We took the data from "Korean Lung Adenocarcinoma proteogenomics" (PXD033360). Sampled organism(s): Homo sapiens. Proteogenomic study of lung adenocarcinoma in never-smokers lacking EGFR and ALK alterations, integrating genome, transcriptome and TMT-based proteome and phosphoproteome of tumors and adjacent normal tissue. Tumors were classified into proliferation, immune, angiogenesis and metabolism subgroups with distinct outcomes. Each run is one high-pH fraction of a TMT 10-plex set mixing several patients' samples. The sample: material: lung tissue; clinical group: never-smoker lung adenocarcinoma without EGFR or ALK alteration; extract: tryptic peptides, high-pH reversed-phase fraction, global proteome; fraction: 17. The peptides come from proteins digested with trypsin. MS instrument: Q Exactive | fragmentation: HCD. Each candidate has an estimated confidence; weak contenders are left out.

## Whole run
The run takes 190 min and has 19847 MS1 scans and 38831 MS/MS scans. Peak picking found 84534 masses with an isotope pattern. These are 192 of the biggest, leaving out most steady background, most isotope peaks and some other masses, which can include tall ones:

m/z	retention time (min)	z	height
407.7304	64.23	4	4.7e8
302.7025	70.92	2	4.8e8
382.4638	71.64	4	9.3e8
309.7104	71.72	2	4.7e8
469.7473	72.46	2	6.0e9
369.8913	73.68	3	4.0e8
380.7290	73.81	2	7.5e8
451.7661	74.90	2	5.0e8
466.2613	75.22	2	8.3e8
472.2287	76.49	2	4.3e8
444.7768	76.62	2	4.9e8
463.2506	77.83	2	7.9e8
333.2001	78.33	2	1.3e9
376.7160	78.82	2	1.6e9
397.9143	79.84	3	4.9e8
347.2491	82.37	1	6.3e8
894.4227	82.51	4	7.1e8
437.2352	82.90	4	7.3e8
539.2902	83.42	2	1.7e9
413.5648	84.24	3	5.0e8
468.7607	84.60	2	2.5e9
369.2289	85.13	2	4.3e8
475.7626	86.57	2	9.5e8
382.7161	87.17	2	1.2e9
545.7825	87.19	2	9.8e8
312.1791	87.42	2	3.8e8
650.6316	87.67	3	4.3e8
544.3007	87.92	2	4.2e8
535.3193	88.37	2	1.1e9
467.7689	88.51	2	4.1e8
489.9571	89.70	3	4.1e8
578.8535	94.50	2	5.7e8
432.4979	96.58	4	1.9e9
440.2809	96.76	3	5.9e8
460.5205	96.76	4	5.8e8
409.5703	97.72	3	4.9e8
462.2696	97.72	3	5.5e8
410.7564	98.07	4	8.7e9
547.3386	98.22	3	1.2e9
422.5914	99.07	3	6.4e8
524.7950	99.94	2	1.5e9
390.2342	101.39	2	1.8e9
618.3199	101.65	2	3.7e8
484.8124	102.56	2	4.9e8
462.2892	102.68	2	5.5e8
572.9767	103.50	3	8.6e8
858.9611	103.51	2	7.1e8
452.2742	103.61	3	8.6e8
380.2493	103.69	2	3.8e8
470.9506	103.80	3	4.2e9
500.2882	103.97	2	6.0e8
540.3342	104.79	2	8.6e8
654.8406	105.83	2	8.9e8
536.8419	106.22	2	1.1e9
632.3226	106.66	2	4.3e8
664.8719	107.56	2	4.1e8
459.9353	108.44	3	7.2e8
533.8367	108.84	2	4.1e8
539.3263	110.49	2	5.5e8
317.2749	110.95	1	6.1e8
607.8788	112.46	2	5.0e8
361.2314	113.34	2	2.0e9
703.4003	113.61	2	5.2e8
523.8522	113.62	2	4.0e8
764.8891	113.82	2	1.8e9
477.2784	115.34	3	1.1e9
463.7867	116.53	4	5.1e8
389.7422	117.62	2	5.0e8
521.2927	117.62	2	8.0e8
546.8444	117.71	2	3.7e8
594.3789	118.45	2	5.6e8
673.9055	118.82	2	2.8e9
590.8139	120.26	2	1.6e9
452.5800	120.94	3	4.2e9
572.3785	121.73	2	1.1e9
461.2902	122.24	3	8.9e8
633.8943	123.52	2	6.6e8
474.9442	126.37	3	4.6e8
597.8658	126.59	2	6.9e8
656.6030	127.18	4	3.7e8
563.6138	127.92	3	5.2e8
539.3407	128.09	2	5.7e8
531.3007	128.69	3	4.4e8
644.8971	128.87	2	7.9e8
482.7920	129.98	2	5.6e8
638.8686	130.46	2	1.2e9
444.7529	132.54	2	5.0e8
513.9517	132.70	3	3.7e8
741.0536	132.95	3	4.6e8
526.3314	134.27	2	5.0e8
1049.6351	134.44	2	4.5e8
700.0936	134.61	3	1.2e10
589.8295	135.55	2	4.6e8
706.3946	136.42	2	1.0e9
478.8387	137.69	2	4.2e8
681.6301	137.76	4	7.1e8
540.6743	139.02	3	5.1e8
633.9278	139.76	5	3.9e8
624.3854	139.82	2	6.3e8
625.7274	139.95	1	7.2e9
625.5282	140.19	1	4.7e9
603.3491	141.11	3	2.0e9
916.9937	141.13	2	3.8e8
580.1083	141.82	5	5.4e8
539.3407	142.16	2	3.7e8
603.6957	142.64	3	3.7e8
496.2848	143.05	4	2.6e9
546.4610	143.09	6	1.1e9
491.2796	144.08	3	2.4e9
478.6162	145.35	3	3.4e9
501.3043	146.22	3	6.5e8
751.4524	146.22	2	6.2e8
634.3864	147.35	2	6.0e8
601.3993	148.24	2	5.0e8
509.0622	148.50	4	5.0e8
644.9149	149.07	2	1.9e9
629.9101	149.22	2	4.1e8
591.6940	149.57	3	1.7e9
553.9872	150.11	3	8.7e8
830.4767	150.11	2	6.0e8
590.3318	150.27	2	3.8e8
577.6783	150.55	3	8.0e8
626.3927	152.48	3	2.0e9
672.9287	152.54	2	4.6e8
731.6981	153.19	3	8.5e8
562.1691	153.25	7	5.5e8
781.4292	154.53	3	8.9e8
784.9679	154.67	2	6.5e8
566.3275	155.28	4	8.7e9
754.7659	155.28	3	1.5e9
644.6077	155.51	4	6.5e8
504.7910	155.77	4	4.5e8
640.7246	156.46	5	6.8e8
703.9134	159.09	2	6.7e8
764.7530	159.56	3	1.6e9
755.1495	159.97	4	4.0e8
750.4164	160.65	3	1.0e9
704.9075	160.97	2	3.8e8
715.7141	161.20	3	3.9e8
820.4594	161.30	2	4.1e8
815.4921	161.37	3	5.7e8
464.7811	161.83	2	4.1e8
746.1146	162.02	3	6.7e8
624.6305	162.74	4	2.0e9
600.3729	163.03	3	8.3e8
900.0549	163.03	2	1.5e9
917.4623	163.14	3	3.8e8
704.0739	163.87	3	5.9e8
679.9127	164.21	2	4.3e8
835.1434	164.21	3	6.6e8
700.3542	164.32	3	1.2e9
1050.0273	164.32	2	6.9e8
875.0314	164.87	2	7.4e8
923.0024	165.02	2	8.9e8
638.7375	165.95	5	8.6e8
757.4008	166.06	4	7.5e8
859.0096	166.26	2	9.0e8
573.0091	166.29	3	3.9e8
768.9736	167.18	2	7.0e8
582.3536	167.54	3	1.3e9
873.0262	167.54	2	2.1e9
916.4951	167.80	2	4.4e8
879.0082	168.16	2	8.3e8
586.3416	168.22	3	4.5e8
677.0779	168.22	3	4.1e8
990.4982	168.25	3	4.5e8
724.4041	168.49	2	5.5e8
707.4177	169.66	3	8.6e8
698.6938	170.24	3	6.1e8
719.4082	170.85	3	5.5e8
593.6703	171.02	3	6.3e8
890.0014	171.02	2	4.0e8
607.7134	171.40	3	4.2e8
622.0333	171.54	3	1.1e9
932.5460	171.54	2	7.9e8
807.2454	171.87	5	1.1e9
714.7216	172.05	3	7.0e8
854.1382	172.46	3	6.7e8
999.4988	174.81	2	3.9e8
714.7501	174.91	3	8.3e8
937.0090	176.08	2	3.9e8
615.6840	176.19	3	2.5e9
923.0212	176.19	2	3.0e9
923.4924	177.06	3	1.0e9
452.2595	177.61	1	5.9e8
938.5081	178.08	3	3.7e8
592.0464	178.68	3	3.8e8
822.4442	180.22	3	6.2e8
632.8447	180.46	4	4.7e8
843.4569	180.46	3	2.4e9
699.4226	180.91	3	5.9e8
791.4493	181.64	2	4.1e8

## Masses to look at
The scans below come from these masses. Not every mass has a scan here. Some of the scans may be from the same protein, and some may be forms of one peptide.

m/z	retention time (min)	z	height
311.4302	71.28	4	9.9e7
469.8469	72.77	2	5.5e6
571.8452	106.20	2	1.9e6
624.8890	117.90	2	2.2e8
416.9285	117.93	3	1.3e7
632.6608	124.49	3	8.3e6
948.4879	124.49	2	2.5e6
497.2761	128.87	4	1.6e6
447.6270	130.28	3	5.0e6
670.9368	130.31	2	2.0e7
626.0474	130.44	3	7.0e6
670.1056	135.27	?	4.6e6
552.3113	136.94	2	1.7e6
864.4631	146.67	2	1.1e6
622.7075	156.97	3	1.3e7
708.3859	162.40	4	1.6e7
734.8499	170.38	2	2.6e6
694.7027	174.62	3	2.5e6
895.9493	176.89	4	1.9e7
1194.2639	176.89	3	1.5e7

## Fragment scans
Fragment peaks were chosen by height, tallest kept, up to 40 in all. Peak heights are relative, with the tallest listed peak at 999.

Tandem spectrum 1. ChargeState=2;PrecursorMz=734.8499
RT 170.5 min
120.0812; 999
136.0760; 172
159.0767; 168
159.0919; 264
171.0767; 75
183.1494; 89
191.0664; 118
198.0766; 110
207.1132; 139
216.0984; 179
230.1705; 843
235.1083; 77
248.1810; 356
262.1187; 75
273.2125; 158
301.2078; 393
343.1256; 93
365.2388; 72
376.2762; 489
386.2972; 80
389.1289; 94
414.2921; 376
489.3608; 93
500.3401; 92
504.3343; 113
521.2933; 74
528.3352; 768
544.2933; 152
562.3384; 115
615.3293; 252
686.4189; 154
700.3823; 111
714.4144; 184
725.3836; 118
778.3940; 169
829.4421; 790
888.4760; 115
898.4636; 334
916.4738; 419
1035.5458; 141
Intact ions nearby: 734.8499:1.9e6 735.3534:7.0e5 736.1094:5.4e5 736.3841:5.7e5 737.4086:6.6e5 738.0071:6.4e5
Peak labels: 120.0812 -> F immonium; 159.0767 -> internal-TG; 159.0919 -> W immonium; 191.0664 -> y2; 207.1132 -> internal-SF-CO; 216.0984 -> internal-NT; 230.1705 -> cleaved tag; 235.1083 -> internal-SF; 262.1187 -> internal-FN; 273.2125 -> a1; 301.2078 -> b1; 386.2972 -> a2; 389.1289 -> y4-NH3; 414.2921 -> b2; 500.3401 -> a3; 528.3352 -> b3; 686.4189 -> a4; 714.4144 -> b4; 829.4421 -> b5; 888.4760 -> a6; 898.4636 -> b6-H2O; 916.4738 -> b6
Match: (tmt)-ALNWDSFNTGD 99%
Protein: Macrophage-capping protein (CAPG, P40121)

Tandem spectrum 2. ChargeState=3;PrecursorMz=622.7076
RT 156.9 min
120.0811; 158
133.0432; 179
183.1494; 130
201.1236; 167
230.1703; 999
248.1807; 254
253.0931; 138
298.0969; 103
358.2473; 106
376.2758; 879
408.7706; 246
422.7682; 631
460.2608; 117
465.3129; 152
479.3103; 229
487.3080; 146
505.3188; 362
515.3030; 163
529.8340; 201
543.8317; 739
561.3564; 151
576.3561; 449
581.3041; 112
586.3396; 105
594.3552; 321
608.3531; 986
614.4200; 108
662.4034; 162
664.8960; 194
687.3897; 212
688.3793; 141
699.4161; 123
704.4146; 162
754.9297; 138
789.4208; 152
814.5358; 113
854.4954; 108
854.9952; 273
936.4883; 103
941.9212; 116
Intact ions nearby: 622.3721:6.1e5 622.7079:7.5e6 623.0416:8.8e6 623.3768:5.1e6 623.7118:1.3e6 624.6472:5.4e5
Peak labels: 120.0811 -> F immonium; 230.1703 -> cleaved tag; 376.2758 -> y1; 460.2608 -> b2; 614.4200 -> y3-NH3; 789.4208 -> b5; 814.5358 -> y5-NH3; 936.4883 -> b6
Match: (tmt)-TEVETFVSLVRK(tmt) 90%
Protein: Inositol 1,4,5-trisphosphate-gated calcium channel ITPR3 (ITPR3, Q14573)

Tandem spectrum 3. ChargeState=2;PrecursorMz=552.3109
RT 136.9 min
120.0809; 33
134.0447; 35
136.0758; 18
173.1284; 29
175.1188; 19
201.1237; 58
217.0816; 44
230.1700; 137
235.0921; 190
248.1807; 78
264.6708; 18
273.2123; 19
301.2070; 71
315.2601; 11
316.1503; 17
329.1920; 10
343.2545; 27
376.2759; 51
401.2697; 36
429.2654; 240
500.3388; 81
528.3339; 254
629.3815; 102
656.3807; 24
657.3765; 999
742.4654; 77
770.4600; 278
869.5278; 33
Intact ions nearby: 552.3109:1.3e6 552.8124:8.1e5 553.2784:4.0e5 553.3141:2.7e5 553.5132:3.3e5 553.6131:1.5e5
Peak labels: 134.0447 -> y1; 173.1284 -> internal-VT-CO; 201.1237 -> internal-VT; 217.0816 -> y2-H2O; 230.1700 -> cleaved tag; 235.0921 -> y2; 273.2123 -> a1; 301.2070 -> b1; 316.1503 -> y3-H2O; 401.2697 -> a2; 429.2654 -> b2; 500.3388 -> a3; 528.3339 -> b3; 629.3815 -> a4; 657.3765 -> b4; 742.4654 -> a5; 770.4600 -> b5; 869.5278 -> b6
Match: (tmt)-AQVEIVTD 99%
Protein: Macrophage-capping protein (CAPG, P40121)

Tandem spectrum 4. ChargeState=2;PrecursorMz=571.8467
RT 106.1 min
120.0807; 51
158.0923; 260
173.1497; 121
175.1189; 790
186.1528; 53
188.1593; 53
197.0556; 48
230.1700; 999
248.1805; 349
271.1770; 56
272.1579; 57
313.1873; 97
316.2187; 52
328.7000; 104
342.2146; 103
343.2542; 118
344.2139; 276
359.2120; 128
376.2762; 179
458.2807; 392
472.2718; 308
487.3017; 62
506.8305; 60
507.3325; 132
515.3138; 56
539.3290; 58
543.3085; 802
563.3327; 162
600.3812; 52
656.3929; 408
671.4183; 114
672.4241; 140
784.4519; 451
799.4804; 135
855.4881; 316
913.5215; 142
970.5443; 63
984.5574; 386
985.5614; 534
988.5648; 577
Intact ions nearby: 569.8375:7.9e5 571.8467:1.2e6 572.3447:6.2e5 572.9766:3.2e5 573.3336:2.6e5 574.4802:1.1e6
Peak labels: 158.0923 -> y1-NH3; 175.1189 -> y1; 230.1700 -> cleaved tag; 271.1770 -> y2-NH3; 313.1873 -> internal-QAI; 316.2187 -> a1; 342.2146 -> y3-NH3; 344.2139 -> b1; 472.2718 -> b2; 487.3017 -> y4; 515.3138 -> a3; 543.3085 -> b3; 563.3327 -> prec-NH3^2; 600.3812 -> y5; 656.3929 -> b4; 671.4183 -> y6; 784.4519 -> b5; 799.4804 -> y7; 855.4881 -> b6
Match: (tmt)-NQAIQALR 99%
Protein: Ubiquitin carboxyl-terminal hydrolase 13 (USP13, Q92995)

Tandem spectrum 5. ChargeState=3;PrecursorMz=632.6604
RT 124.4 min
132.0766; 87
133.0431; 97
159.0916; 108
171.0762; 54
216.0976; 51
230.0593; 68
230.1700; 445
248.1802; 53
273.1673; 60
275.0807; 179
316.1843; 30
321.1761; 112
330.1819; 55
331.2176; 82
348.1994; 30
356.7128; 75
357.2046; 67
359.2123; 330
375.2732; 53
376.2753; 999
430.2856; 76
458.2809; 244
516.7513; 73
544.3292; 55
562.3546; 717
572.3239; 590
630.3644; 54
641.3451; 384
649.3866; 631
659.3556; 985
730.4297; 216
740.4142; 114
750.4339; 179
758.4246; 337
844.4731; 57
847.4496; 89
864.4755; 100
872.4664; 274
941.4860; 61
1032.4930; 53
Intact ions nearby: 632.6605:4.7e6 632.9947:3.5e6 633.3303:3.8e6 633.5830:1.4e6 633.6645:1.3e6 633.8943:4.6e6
Peak labels: 133.0431 -> C(cam) immonium; 159.0916 -> W immonium; 216.0976 -> internal-NT; 230.1700 -> cleaved tag; 273.1673 -> y2-NH3^2; 275.0807 -> internal-NC(cam); 331.2176 -> a1; 359.2123 -> b1; 376.2753 -> y1; 430.2856 -> a2; 458.2809 -> b2; 544.3292 -> a3; 562.3546 -> y2; 572.3239 -> b3; 641.3451 -> b4-H2O; 649.3866 -> y3; 659.3556 -> b4; 730.4297 -> a5; 740.4142 -> b5-H2O; 750.4339 -> y4; 758.4246 -> b5; 844.4731 -> a6; 847.4496 -> y5-NH3; 864.4755 -> y5; 872.4664 -> b6; 1032.4930 -> b7
Match: (tmt)-EVNSVNC(cam)NTSWK(tmt) 99%
Protein: Inositol 1,4,5-trisphosphate-gated calcium channel ITPR3 (ITPR3, Q14573) (or a close relative)

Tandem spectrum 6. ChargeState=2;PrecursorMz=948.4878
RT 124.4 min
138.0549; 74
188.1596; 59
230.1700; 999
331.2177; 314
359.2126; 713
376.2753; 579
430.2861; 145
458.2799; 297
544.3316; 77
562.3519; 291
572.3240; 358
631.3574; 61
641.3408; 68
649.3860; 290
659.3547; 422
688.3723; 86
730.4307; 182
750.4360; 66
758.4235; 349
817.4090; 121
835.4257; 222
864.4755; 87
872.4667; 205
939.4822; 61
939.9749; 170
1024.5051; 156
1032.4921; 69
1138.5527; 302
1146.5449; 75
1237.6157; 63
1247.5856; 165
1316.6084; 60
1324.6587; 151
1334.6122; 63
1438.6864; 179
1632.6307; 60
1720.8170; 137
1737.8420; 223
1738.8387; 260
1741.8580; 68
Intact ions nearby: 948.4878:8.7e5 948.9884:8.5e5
Same neutral mass as scan 5, at another charge and at about the same time. Recurring here: that scan's b5, b6, b7, y1, y2, y3, y4 and y5.
Peak labels: 230.1700 -> cleaved tag; 331.2177 -> a1; 359.2126 -> b1; 376.2753 -> y1; 430.2861 -> a2; 458.2799 -> b2; 544.3316 -> a3; 562.3519 -> y2; 572.3240 -> b3; 631.3574 -> a4; 641.3408 -> b4-H2O; 649.3860 -> y3; 659.3547 -> b4; 730.4307 -> a5; 750.4360 -> y4; 758.4235 -> b5; 864.4755 -> y5; 872.4667 -> b6; 939.4822 -> prec-H2O^2; 939.9749 -> prec-NH3^2; 1024.5051 -> y6; 1032.4921 -> b7; 1138.5527 -> y7; 1146.5449 -> b8; 1237.6157 -> y8; 1247.5856 -> b9; 1316.6084 -> b10-H2O; 1324.6587 -> y9; 1334.6122 -> b10; 1438.6864 -> y10
Match: (tmt)-EVNSVNC(cam)NTSWK(tmt) 99%
Protein: Inositol 1,4,5-trisphosphate-gated calcium channel ITPR3 (ITPR3, Q14573) (or a close relative)

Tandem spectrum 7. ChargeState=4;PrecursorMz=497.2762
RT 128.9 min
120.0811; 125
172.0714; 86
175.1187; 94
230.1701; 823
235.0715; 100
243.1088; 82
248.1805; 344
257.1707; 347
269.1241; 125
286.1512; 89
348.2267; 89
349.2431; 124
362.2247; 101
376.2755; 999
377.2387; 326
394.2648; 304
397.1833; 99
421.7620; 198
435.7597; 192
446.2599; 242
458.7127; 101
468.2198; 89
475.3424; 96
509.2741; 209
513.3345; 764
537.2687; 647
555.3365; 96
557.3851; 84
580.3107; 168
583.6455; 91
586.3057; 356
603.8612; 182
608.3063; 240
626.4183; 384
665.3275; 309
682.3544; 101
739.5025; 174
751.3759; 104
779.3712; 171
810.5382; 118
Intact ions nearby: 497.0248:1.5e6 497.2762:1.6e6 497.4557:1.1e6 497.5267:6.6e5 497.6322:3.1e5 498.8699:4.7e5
Peak labels: 120.0811 -> F immonium; 172.0714 -> internal-GN; 230.1701 -> cleaved tag; 243.1088 -> internal-NQ; 257.1707 -> y2^2; 269.1241 -> internal-GNP; 349.2431 -> a1; 376.2755 -> y1; 377.2387 -> b1; 397.1833 -> internal-PGNQ; 468.2198 -> internal-PGNQA; 509.2741 -> a2; 513.3345 -> y2; 537.2687 -> b2; 555.3365 -> y8^2; 580.3107 -> a3; 603.8612 -> y9^2; 608.3063 -> b3; 626.4183 -> y3; 665.3275 -> b4; 739.5025 -> y4; 751.3759 -> a5; 779.3712 -> b5; 810.5382 -> y5
Match: (tmt)-FC(cam)AGNPGNQALLHK(tmt) at M+1 99%
Protein: Inositol 1,4,5-trisphosphate-gated calcium channel ITPR3 (ITPR3, Q14573)

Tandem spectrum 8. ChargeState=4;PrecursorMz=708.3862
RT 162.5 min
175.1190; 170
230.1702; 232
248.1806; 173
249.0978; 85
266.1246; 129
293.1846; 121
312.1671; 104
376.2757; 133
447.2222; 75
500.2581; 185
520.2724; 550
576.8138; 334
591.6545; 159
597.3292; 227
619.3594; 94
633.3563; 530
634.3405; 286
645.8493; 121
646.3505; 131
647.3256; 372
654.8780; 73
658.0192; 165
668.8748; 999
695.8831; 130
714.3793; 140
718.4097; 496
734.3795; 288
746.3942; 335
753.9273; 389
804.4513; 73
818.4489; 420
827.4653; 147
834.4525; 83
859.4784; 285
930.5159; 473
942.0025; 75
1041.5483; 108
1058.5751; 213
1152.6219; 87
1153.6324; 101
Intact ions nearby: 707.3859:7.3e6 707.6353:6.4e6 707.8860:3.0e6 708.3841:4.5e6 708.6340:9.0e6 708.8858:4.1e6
Peak labels: 175.1190 -> y1; 230.1702 -> cleaved tag; 266.1246 -> internal-HQ; 312.1671 -> y3-NH3; 500.2581 -> y6; 520.2724 -> b8^2; 576.8138 -> b9^2; 591.6545 -> b15^3; 633.3563 -> b10^2; 634.3405 -> b16^3; 647.3256 -> y7; 658.0192 -> b17^3; 668.8748 -> b11^2; 718.4097 -> b12^2; 746.3942 -> y8; 753.9273 -> b13^2; 818.4489 -> b14^2; 859.4784 -> y9; 930.5159 -> y10; 942.0025 -> b16-H2O^2; 1041.5483 -> y11-NH3; 1058.5751 -> y11; 1152.6219 -> b9; 1153.6324 -> b9 13C
Match: (tmt)-GRPGPETDLLAVAEHQALVFGGGPGR 99%
Protein: BLOC-1-related complex subunit 6 (BORCS6, Q96GS4)

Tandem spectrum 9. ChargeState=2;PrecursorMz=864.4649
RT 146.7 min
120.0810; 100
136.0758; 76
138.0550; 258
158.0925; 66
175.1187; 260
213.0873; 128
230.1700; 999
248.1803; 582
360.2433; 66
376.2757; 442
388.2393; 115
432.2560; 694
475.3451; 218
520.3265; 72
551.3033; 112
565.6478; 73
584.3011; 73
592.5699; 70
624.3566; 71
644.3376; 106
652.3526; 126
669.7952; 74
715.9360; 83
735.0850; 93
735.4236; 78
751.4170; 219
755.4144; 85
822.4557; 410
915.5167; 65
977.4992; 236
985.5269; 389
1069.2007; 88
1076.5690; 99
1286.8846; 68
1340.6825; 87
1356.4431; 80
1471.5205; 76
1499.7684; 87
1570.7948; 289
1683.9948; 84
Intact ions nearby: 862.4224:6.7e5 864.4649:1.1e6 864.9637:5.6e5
Peak labels: 136.0758 -> Y immonium; 158.0925 -> y1-NH3; 175.1187 -> y1; 213.0873 -> internal-PD; 230.1700 -> cleaved tag; 360.2433 -> a2; 388.2393 -> b2; 432.2560 -> y4; 551.3033 -> b3; 624.3566 -> a4; 644.3376 -> y6; 652.3526 -> b4; 751.4170 -> b5; 822.4557 -> b6; 977.4992 -> y9; 985.5269 -> b7; 1076.5690 -> y10; 1340.6825 -> y12
Match: (tmt)-GTYTVAYVPDVTGR 99%
Protein: Filamin-A (FLNA, P21333)

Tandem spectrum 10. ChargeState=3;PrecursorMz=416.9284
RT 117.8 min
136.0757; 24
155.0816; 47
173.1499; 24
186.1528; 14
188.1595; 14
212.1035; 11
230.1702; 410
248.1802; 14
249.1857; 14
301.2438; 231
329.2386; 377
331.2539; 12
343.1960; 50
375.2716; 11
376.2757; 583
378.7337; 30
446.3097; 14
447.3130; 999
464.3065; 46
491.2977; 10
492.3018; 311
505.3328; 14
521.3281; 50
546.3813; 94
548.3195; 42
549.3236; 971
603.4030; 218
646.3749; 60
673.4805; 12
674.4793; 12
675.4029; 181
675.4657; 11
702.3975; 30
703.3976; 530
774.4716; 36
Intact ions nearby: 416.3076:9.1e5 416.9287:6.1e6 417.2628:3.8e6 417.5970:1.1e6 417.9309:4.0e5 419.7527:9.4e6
Peak labels: 136.0757 -> Y immonium; 155.0816 -> internal-GP; 212.1035 -> internal-GPG; 230.1702 -> cleaved tag; 301.2438 -> a1; 329.2386 -> b1; 376.2757 -> y1; 447.3130 -> y2; 464.3065 -> a2; 492.3018 -> b2; 521.3281 -> a3; 546.3813 -> y3; 549.3236 -> b3; 603.4030 -> y4; 646.3749 -> b4; 675.4029 -> a5; 703.3976 -> b5
Match: (tmt)-VYGPGVAK(tmt) 99%
Protein: Filamin-A (FLNA, P21333)

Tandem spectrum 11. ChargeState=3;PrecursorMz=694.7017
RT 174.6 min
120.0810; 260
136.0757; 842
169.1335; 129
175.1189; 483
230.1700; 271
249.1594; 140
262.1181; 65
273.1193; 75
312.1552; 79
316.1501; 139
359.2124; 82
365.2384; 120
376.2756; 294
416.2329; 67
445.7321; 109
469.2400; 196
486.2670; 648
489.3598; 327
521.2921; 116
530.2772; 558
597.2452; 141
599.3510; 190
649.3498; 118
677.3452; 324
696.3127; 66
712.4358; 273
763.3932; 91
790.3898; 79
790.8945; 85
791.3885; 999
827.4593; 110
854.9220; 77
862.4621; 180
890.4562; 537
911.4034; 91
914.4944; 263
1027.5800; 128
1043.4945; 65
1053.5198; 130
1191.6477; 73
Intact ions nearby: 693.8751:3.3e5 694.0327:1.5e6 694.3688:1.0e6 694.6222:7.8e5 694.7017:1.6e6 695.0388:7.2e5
Peak labels: 120.0810 -> F immonium; 136.0757 -> Y immonium; 175.1189 -> y1; 230.1700 -> cleaved tag; 262.1181 -> internal-NF; 273.1193 -> y2-NH3; 312.1552 -> internal-PVD; 316.1501 -> internal-LSD; 359.2124 -> b1; 416.2329 -> b2; 469.2400 -> y4-NH3; 486.2670 -> y4; 530.2772 -> b3; 599.3510 -> y5; 649.3498 -> a4; 677.3452 -> b4; 712.4358 -> y6; 763.3932 -> a5; 791.3885 -> b5; 827.4593 -> y7; 862.4621 -> a6; 890.4562 -> b6; 914.4944 -> y8; 1027.5800 -> y9; 1053.5198 -> b7
Match: (tmt)-EGNFNVYLSDLIPVDR at M+2 99%
Protein: Polypeptide N-acetylgalactosaminyltransferase 5 (GALNT5, Q7Z7M9)

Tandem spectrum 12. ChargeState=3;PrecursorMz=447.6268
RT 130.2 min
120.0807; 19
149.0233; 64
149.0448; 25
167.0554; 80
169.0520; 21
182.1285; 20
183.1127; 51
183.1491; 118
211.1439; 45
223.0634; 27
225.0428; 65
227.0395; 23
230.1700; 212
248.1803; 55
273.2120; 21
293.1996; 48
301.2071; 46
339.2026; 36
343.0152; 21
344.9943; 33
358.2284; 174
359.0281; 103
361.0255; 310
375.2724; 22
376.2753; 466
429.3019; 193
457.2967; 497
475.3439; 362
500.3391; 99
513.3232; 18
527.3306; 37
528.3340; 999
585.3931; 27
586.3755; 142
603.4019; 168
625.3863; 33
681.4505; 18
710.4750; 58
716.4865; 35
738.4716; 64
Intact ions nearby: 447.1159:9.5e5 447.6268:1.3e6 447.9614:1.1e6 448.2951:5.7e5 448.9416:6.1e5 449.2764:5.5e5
Peak labels: 183.1491 -> internal-PL-CO; 211.1439 -> internal-PL; 230.1700 -> cleaved tag; 273.2120 -> a1; 301.2071 -> b1; 339.2026 -> internal-PLQ; 358.2284 -> b2; 376.2753 -> y1; 429.3019 -> a3; 457.2967 -> b3; 475.3439 -> y2; 500.3391 -> a4; 528.3340 -> b4; 585.3931 -> y3-H2O; 586.3755 -> y3-NH3; 603.4019 -> y3; 625.3863 -> b5; 710.4750 -> a6; 716.4865 -> y4; 738.4716 -> b6
Match: (tmt)-AGVAPLQVK(tmt) 99%
Protein: Filamin-A (FLNA, P21333)

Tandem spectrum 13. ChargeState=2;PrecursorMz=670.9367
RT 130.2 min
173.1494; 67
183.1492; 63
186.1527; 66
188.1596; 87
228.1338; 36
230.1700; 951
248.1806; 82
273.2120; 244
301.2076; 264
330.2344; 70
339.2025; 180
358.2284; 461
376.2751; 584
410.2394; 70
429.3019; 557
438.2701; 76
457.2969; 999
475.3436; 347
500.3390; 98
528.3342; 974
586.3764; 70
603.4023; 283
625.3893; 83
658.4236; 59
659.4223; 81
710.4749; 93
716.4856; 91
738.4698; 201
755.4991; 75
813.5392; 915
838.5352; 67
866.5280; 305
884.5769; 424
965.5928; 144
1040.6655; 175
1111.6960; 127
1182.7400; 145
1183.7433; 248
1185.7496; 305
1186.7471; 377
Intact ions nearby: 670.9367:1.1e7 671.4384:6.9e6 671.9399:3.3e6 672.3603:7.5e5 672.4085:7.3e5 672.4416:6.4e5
The same neutral mass as scan 12, at another charge and at about the same time. The peaks in common include that scan's b3, b4, b5, b6, y1, y2, y3 and y4.
Peak labels: 228.1338 -> internal-QV; 230.1700 -> cleaved tag; 273.2120 -> a1; 301.2076 -> b1; 330.2344 -> a2; 339.2025 -> internal-PLQ; 358.2284 -> b2; 376.2751 -> y1; 410.2394 -> internal-APLQ; 429.3019 -> a3; 438.2701 -> internal-PLQV; 457.2969 -> b3; 475.3436 -> y2; 500.3390 -> a4; 528.3342 -> b4; 586.3764 -> y3-NH3; 603.4023 -> y3; 625.3893 -> b5; 710.4749 -> a6; 716.4856 -> y4; 738.4698 -> b6; 813.5392 -> y5; 838.5352 -> a7; 866.5280 -> b7; 884.5769 -> y6; 965.5928 -> b8; 1040.6655 -> y8
Match: (tmt)-AGVAPLQVK(tmt) 99%
Protein: Filamin-A (FLNA, P21333)

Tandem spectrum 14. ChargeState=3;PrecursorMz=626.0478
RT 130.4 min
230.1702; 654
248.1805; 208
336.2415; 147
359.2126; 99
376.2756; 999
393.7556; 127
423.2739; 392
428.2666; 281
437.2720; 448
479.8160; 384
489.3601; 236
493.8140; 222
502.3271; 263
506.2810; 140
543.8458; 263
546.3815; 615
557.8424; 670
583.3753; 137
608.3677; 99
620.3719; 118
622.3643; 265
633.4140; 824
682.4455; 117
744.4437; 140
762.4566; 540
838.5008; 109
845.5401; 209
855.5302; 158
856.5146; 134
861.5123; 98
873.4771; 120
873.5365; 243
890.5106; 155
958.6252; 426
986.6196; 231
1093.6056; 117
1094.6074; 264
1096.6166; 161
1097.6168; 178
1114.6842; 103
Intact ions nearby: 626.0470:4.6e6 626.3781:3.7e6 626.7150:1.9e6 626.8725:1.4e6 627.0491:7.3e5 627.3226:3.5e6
Peak labels: 230.1702 -> cleaved tag; 376.2756 -> y1; 393.7556 -> b5^2; 428.2666 -> b6-H2O^2; 437.2720 -> b6^2; 489.3601 -> y2; 493.8140 -> b7^2; 546.3815 -> y3; 557.8424 -> b8^2; 583.3753 -> b3-NH3; 620.3719 -> prec-NH3^3; 622.3643 -> b9^2; 633.4140 -> y4; 682.4455 -> b4-NH3; 744.4437 -> y5-H2O; 762.4566 -> y5; 845.5401 -> a6; 855.5302 -> b6-H2O; 856.5146 -> b6-NH3; 873.5365 -> b6; 890.5106 -> y6; 958.6252 -> a7; 986.6196 -> b7; 1114.6842 -> b8
Match: (tmt)-RLTVSSLQESGLK(tmt) 99%
Protein: Filamin-A (FLNA, P21333)

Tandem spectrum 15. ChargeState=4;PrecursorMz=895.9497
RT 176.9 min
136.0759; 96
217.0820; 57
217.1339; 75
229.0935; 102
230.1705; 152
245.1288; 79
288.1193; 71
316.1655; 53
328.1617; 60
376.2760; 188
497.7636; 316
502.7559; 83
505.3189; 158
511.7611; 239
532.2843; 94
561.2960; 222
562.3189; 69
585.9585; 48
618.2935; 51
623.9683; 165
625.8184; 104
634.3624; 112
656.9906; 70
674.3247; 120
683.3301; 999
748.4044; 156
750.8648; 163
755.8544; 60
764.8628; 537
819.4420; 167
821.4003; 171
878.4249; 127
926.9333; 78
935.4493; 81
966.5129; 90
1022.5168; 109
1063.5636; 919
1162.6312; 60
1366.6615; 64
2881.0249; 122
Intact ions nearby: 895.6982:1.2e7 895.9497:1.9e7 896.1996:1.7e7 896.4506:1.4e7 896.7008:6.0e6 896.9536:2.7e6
Peak labels: 136.0759 -> Y immonium; 230.1705 -> cleaved tag; 288.1193 -> internal-SEA; 316.1655 -> internal-PFA; 328.1617 -> internal-NNV; 376.2760 -> y1; 505.3189 -> y2; 532.2843 -> y7^2; 562.3189 -> b3; 634.3624 -> y3; 748.4044 -> y4; 819.4420 -> y5; 966.5129 -> y6; 1022.5168 -> b7-CH4SO; 1063.5636 -> y7; 1162.6312 -> y8
Match: (tmt)-FANTM(ox)EFVEDYLNNVVSEAVPFANEEK(tmt) 90%
Protein: Inositol 1,4,5-trisphosphate-gated calcium channel ITPR3 (ITPR3, Q14573)

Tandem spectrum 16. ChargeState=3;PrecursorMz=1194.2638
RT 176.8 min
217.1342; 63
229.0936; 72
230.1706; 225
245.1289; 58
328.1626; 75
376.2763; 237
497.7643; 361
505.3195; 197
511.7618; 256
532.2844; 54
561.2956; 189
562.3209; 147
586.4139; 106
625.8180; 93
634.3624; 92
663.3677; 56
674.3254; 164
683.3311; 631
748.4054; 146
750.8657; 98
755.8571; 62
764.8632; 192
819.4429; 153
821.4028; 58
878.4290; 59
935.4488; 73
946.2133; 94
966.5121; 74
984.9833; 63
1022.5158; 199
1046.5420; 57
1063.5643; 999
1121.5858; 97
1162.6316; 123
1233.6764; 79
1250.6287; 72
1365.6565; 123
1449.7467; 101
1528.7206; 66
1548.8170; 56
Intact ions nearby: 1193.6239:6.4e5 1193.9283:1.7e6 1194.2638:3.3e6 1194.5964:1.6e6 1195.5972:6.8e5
Same neutral mass as scan 15, at another charge and at about the same time. Recurring here: that scan's y2, y3, y4, y5, y6, y7, y7^2 and y8.
Peak labels: 217.1342 -> internal-PF-CO; 229.0936 -> internal-NN; 230.1706 -> cleaved tag; 245.1289 -> internal-PF; 328.1626 -> internal-NNV; 376.2763 -> y1; 505.3195 -> y2; 532.2844 -> y7^2; 562.3209 -> b3; 634.3624 -> y3; 663.3677 -> b4; 748.4054 -> y4; 819.4429 -> y5; 966.5121 -> y6; 1022.5158 -> b7-CH4SO; 1046.5420 -> y7-NH3; 1063.5643 -> y7; 1121.5858 -> b8-CH4SO; 1162.6316 -> y8; 1233.6764 -> y9; 1250.6287 -> b9-CH4SO; 1365.6565 -> b10-CH4SO; 1449.7467 -> y11; 1528.7206 -> b11-CH4SO; 1548.8170 -> y12
Match: (tmt)-FANTM(ox)EFVEDYLNNVVSEAVPFANEEK(tmt) 90%
Protein: Inositol 1,4,5-trisphosphate-gated calcium channel ITPR3 (ITPR3, Q14573)

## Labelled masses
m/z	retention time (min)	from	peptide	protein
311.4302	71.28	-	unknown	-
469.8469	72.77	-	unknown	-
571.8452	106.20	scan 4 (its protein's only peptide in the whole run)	(tmt)-NQAIQALR	USP13 (rests on one peptide)
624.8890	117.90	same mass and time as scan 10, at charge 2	(tmt)-VYGPGVAK(tmt)	FLNA
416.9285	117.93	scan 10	(tmt)-VYGPGVAK(tmt)	FLNA
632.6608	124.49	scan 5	(tmt)-EVNSVNC(cam)NTSWK(tmt)	ITPR3 (or a close relative)
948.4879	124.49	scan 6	(tmt)-EVNSVNC(cam)NTSWK(tmt)	ITPR3 (or a close relative)
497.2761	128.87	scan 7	(tmt)-FC(cam)AGNPGNQALLHK(tmt) at M+1	ITPR3
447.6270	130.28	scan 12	(tmt)-AGVAPLQVK(tmt)	FLNA
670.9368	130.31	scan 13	(tmt)-AGVAPLQVK(tmt)	FLNA
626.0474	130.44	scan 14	(tmt)-RLTVSSLQESGLK(tmt)	FLNA
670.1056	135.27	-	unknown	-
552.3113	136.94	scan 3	(tmt)-AQVEIVTD	CAPG
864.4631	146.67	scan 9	(tmt)-GTYTVAYVPDVTGR	FLNA
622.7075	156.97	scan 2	(tmt)-TEVETFVSLVRK(tmt)	ITPR3
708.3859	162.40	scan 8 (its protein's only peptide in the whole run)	(tmt)-GRPGPETDLLAVAEHQALVFGGGPGR	BORCS6 (rests on one peptide)
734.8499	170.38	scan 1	(tmt)-ALNWDSFNTGD	CAPG
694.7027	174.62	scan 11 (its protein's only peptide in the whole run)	(tmt)-EGNFNVYLSDLIPVDR at M+2	GALNT5 (rests on one peptide)
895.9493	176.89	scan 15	(tmt)-FANTM(ox)EFVEDYLNNVVSEAVPFANEEK(tmt)	ITPR3
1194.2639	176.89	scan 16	(tmt)-FANTM(ox)EFVEDYLNNVVSEAVPFANEEK(tmt)	ITPR3

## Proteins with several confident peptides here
- Scans 1 and 3: 2 peptides of Macrophage-capping protein (CAPG, P40121). These scans cover residues 154-164 and 206-213 of its 348 residues.
- Scans 2, 5, 6, 7, 15 and 16: 4 peptides of Inositol 1,4,5-trisphosphate-gated calcium channel ITPR3 (ITPR3, Q14573). These scans cover residues 209-220, 613-624, 830-856 and 1235-1248 of its 2671 residues. 1 of the peptides could also come from a close relative.
- Scans 9, 10, 12, 13 and 14: 4 peptides of Filamin-A (FLNA, P21333). These scans cover residues 774-781, 1478-1486, 1602-1615 and 2334-2346 of its 2647 residues.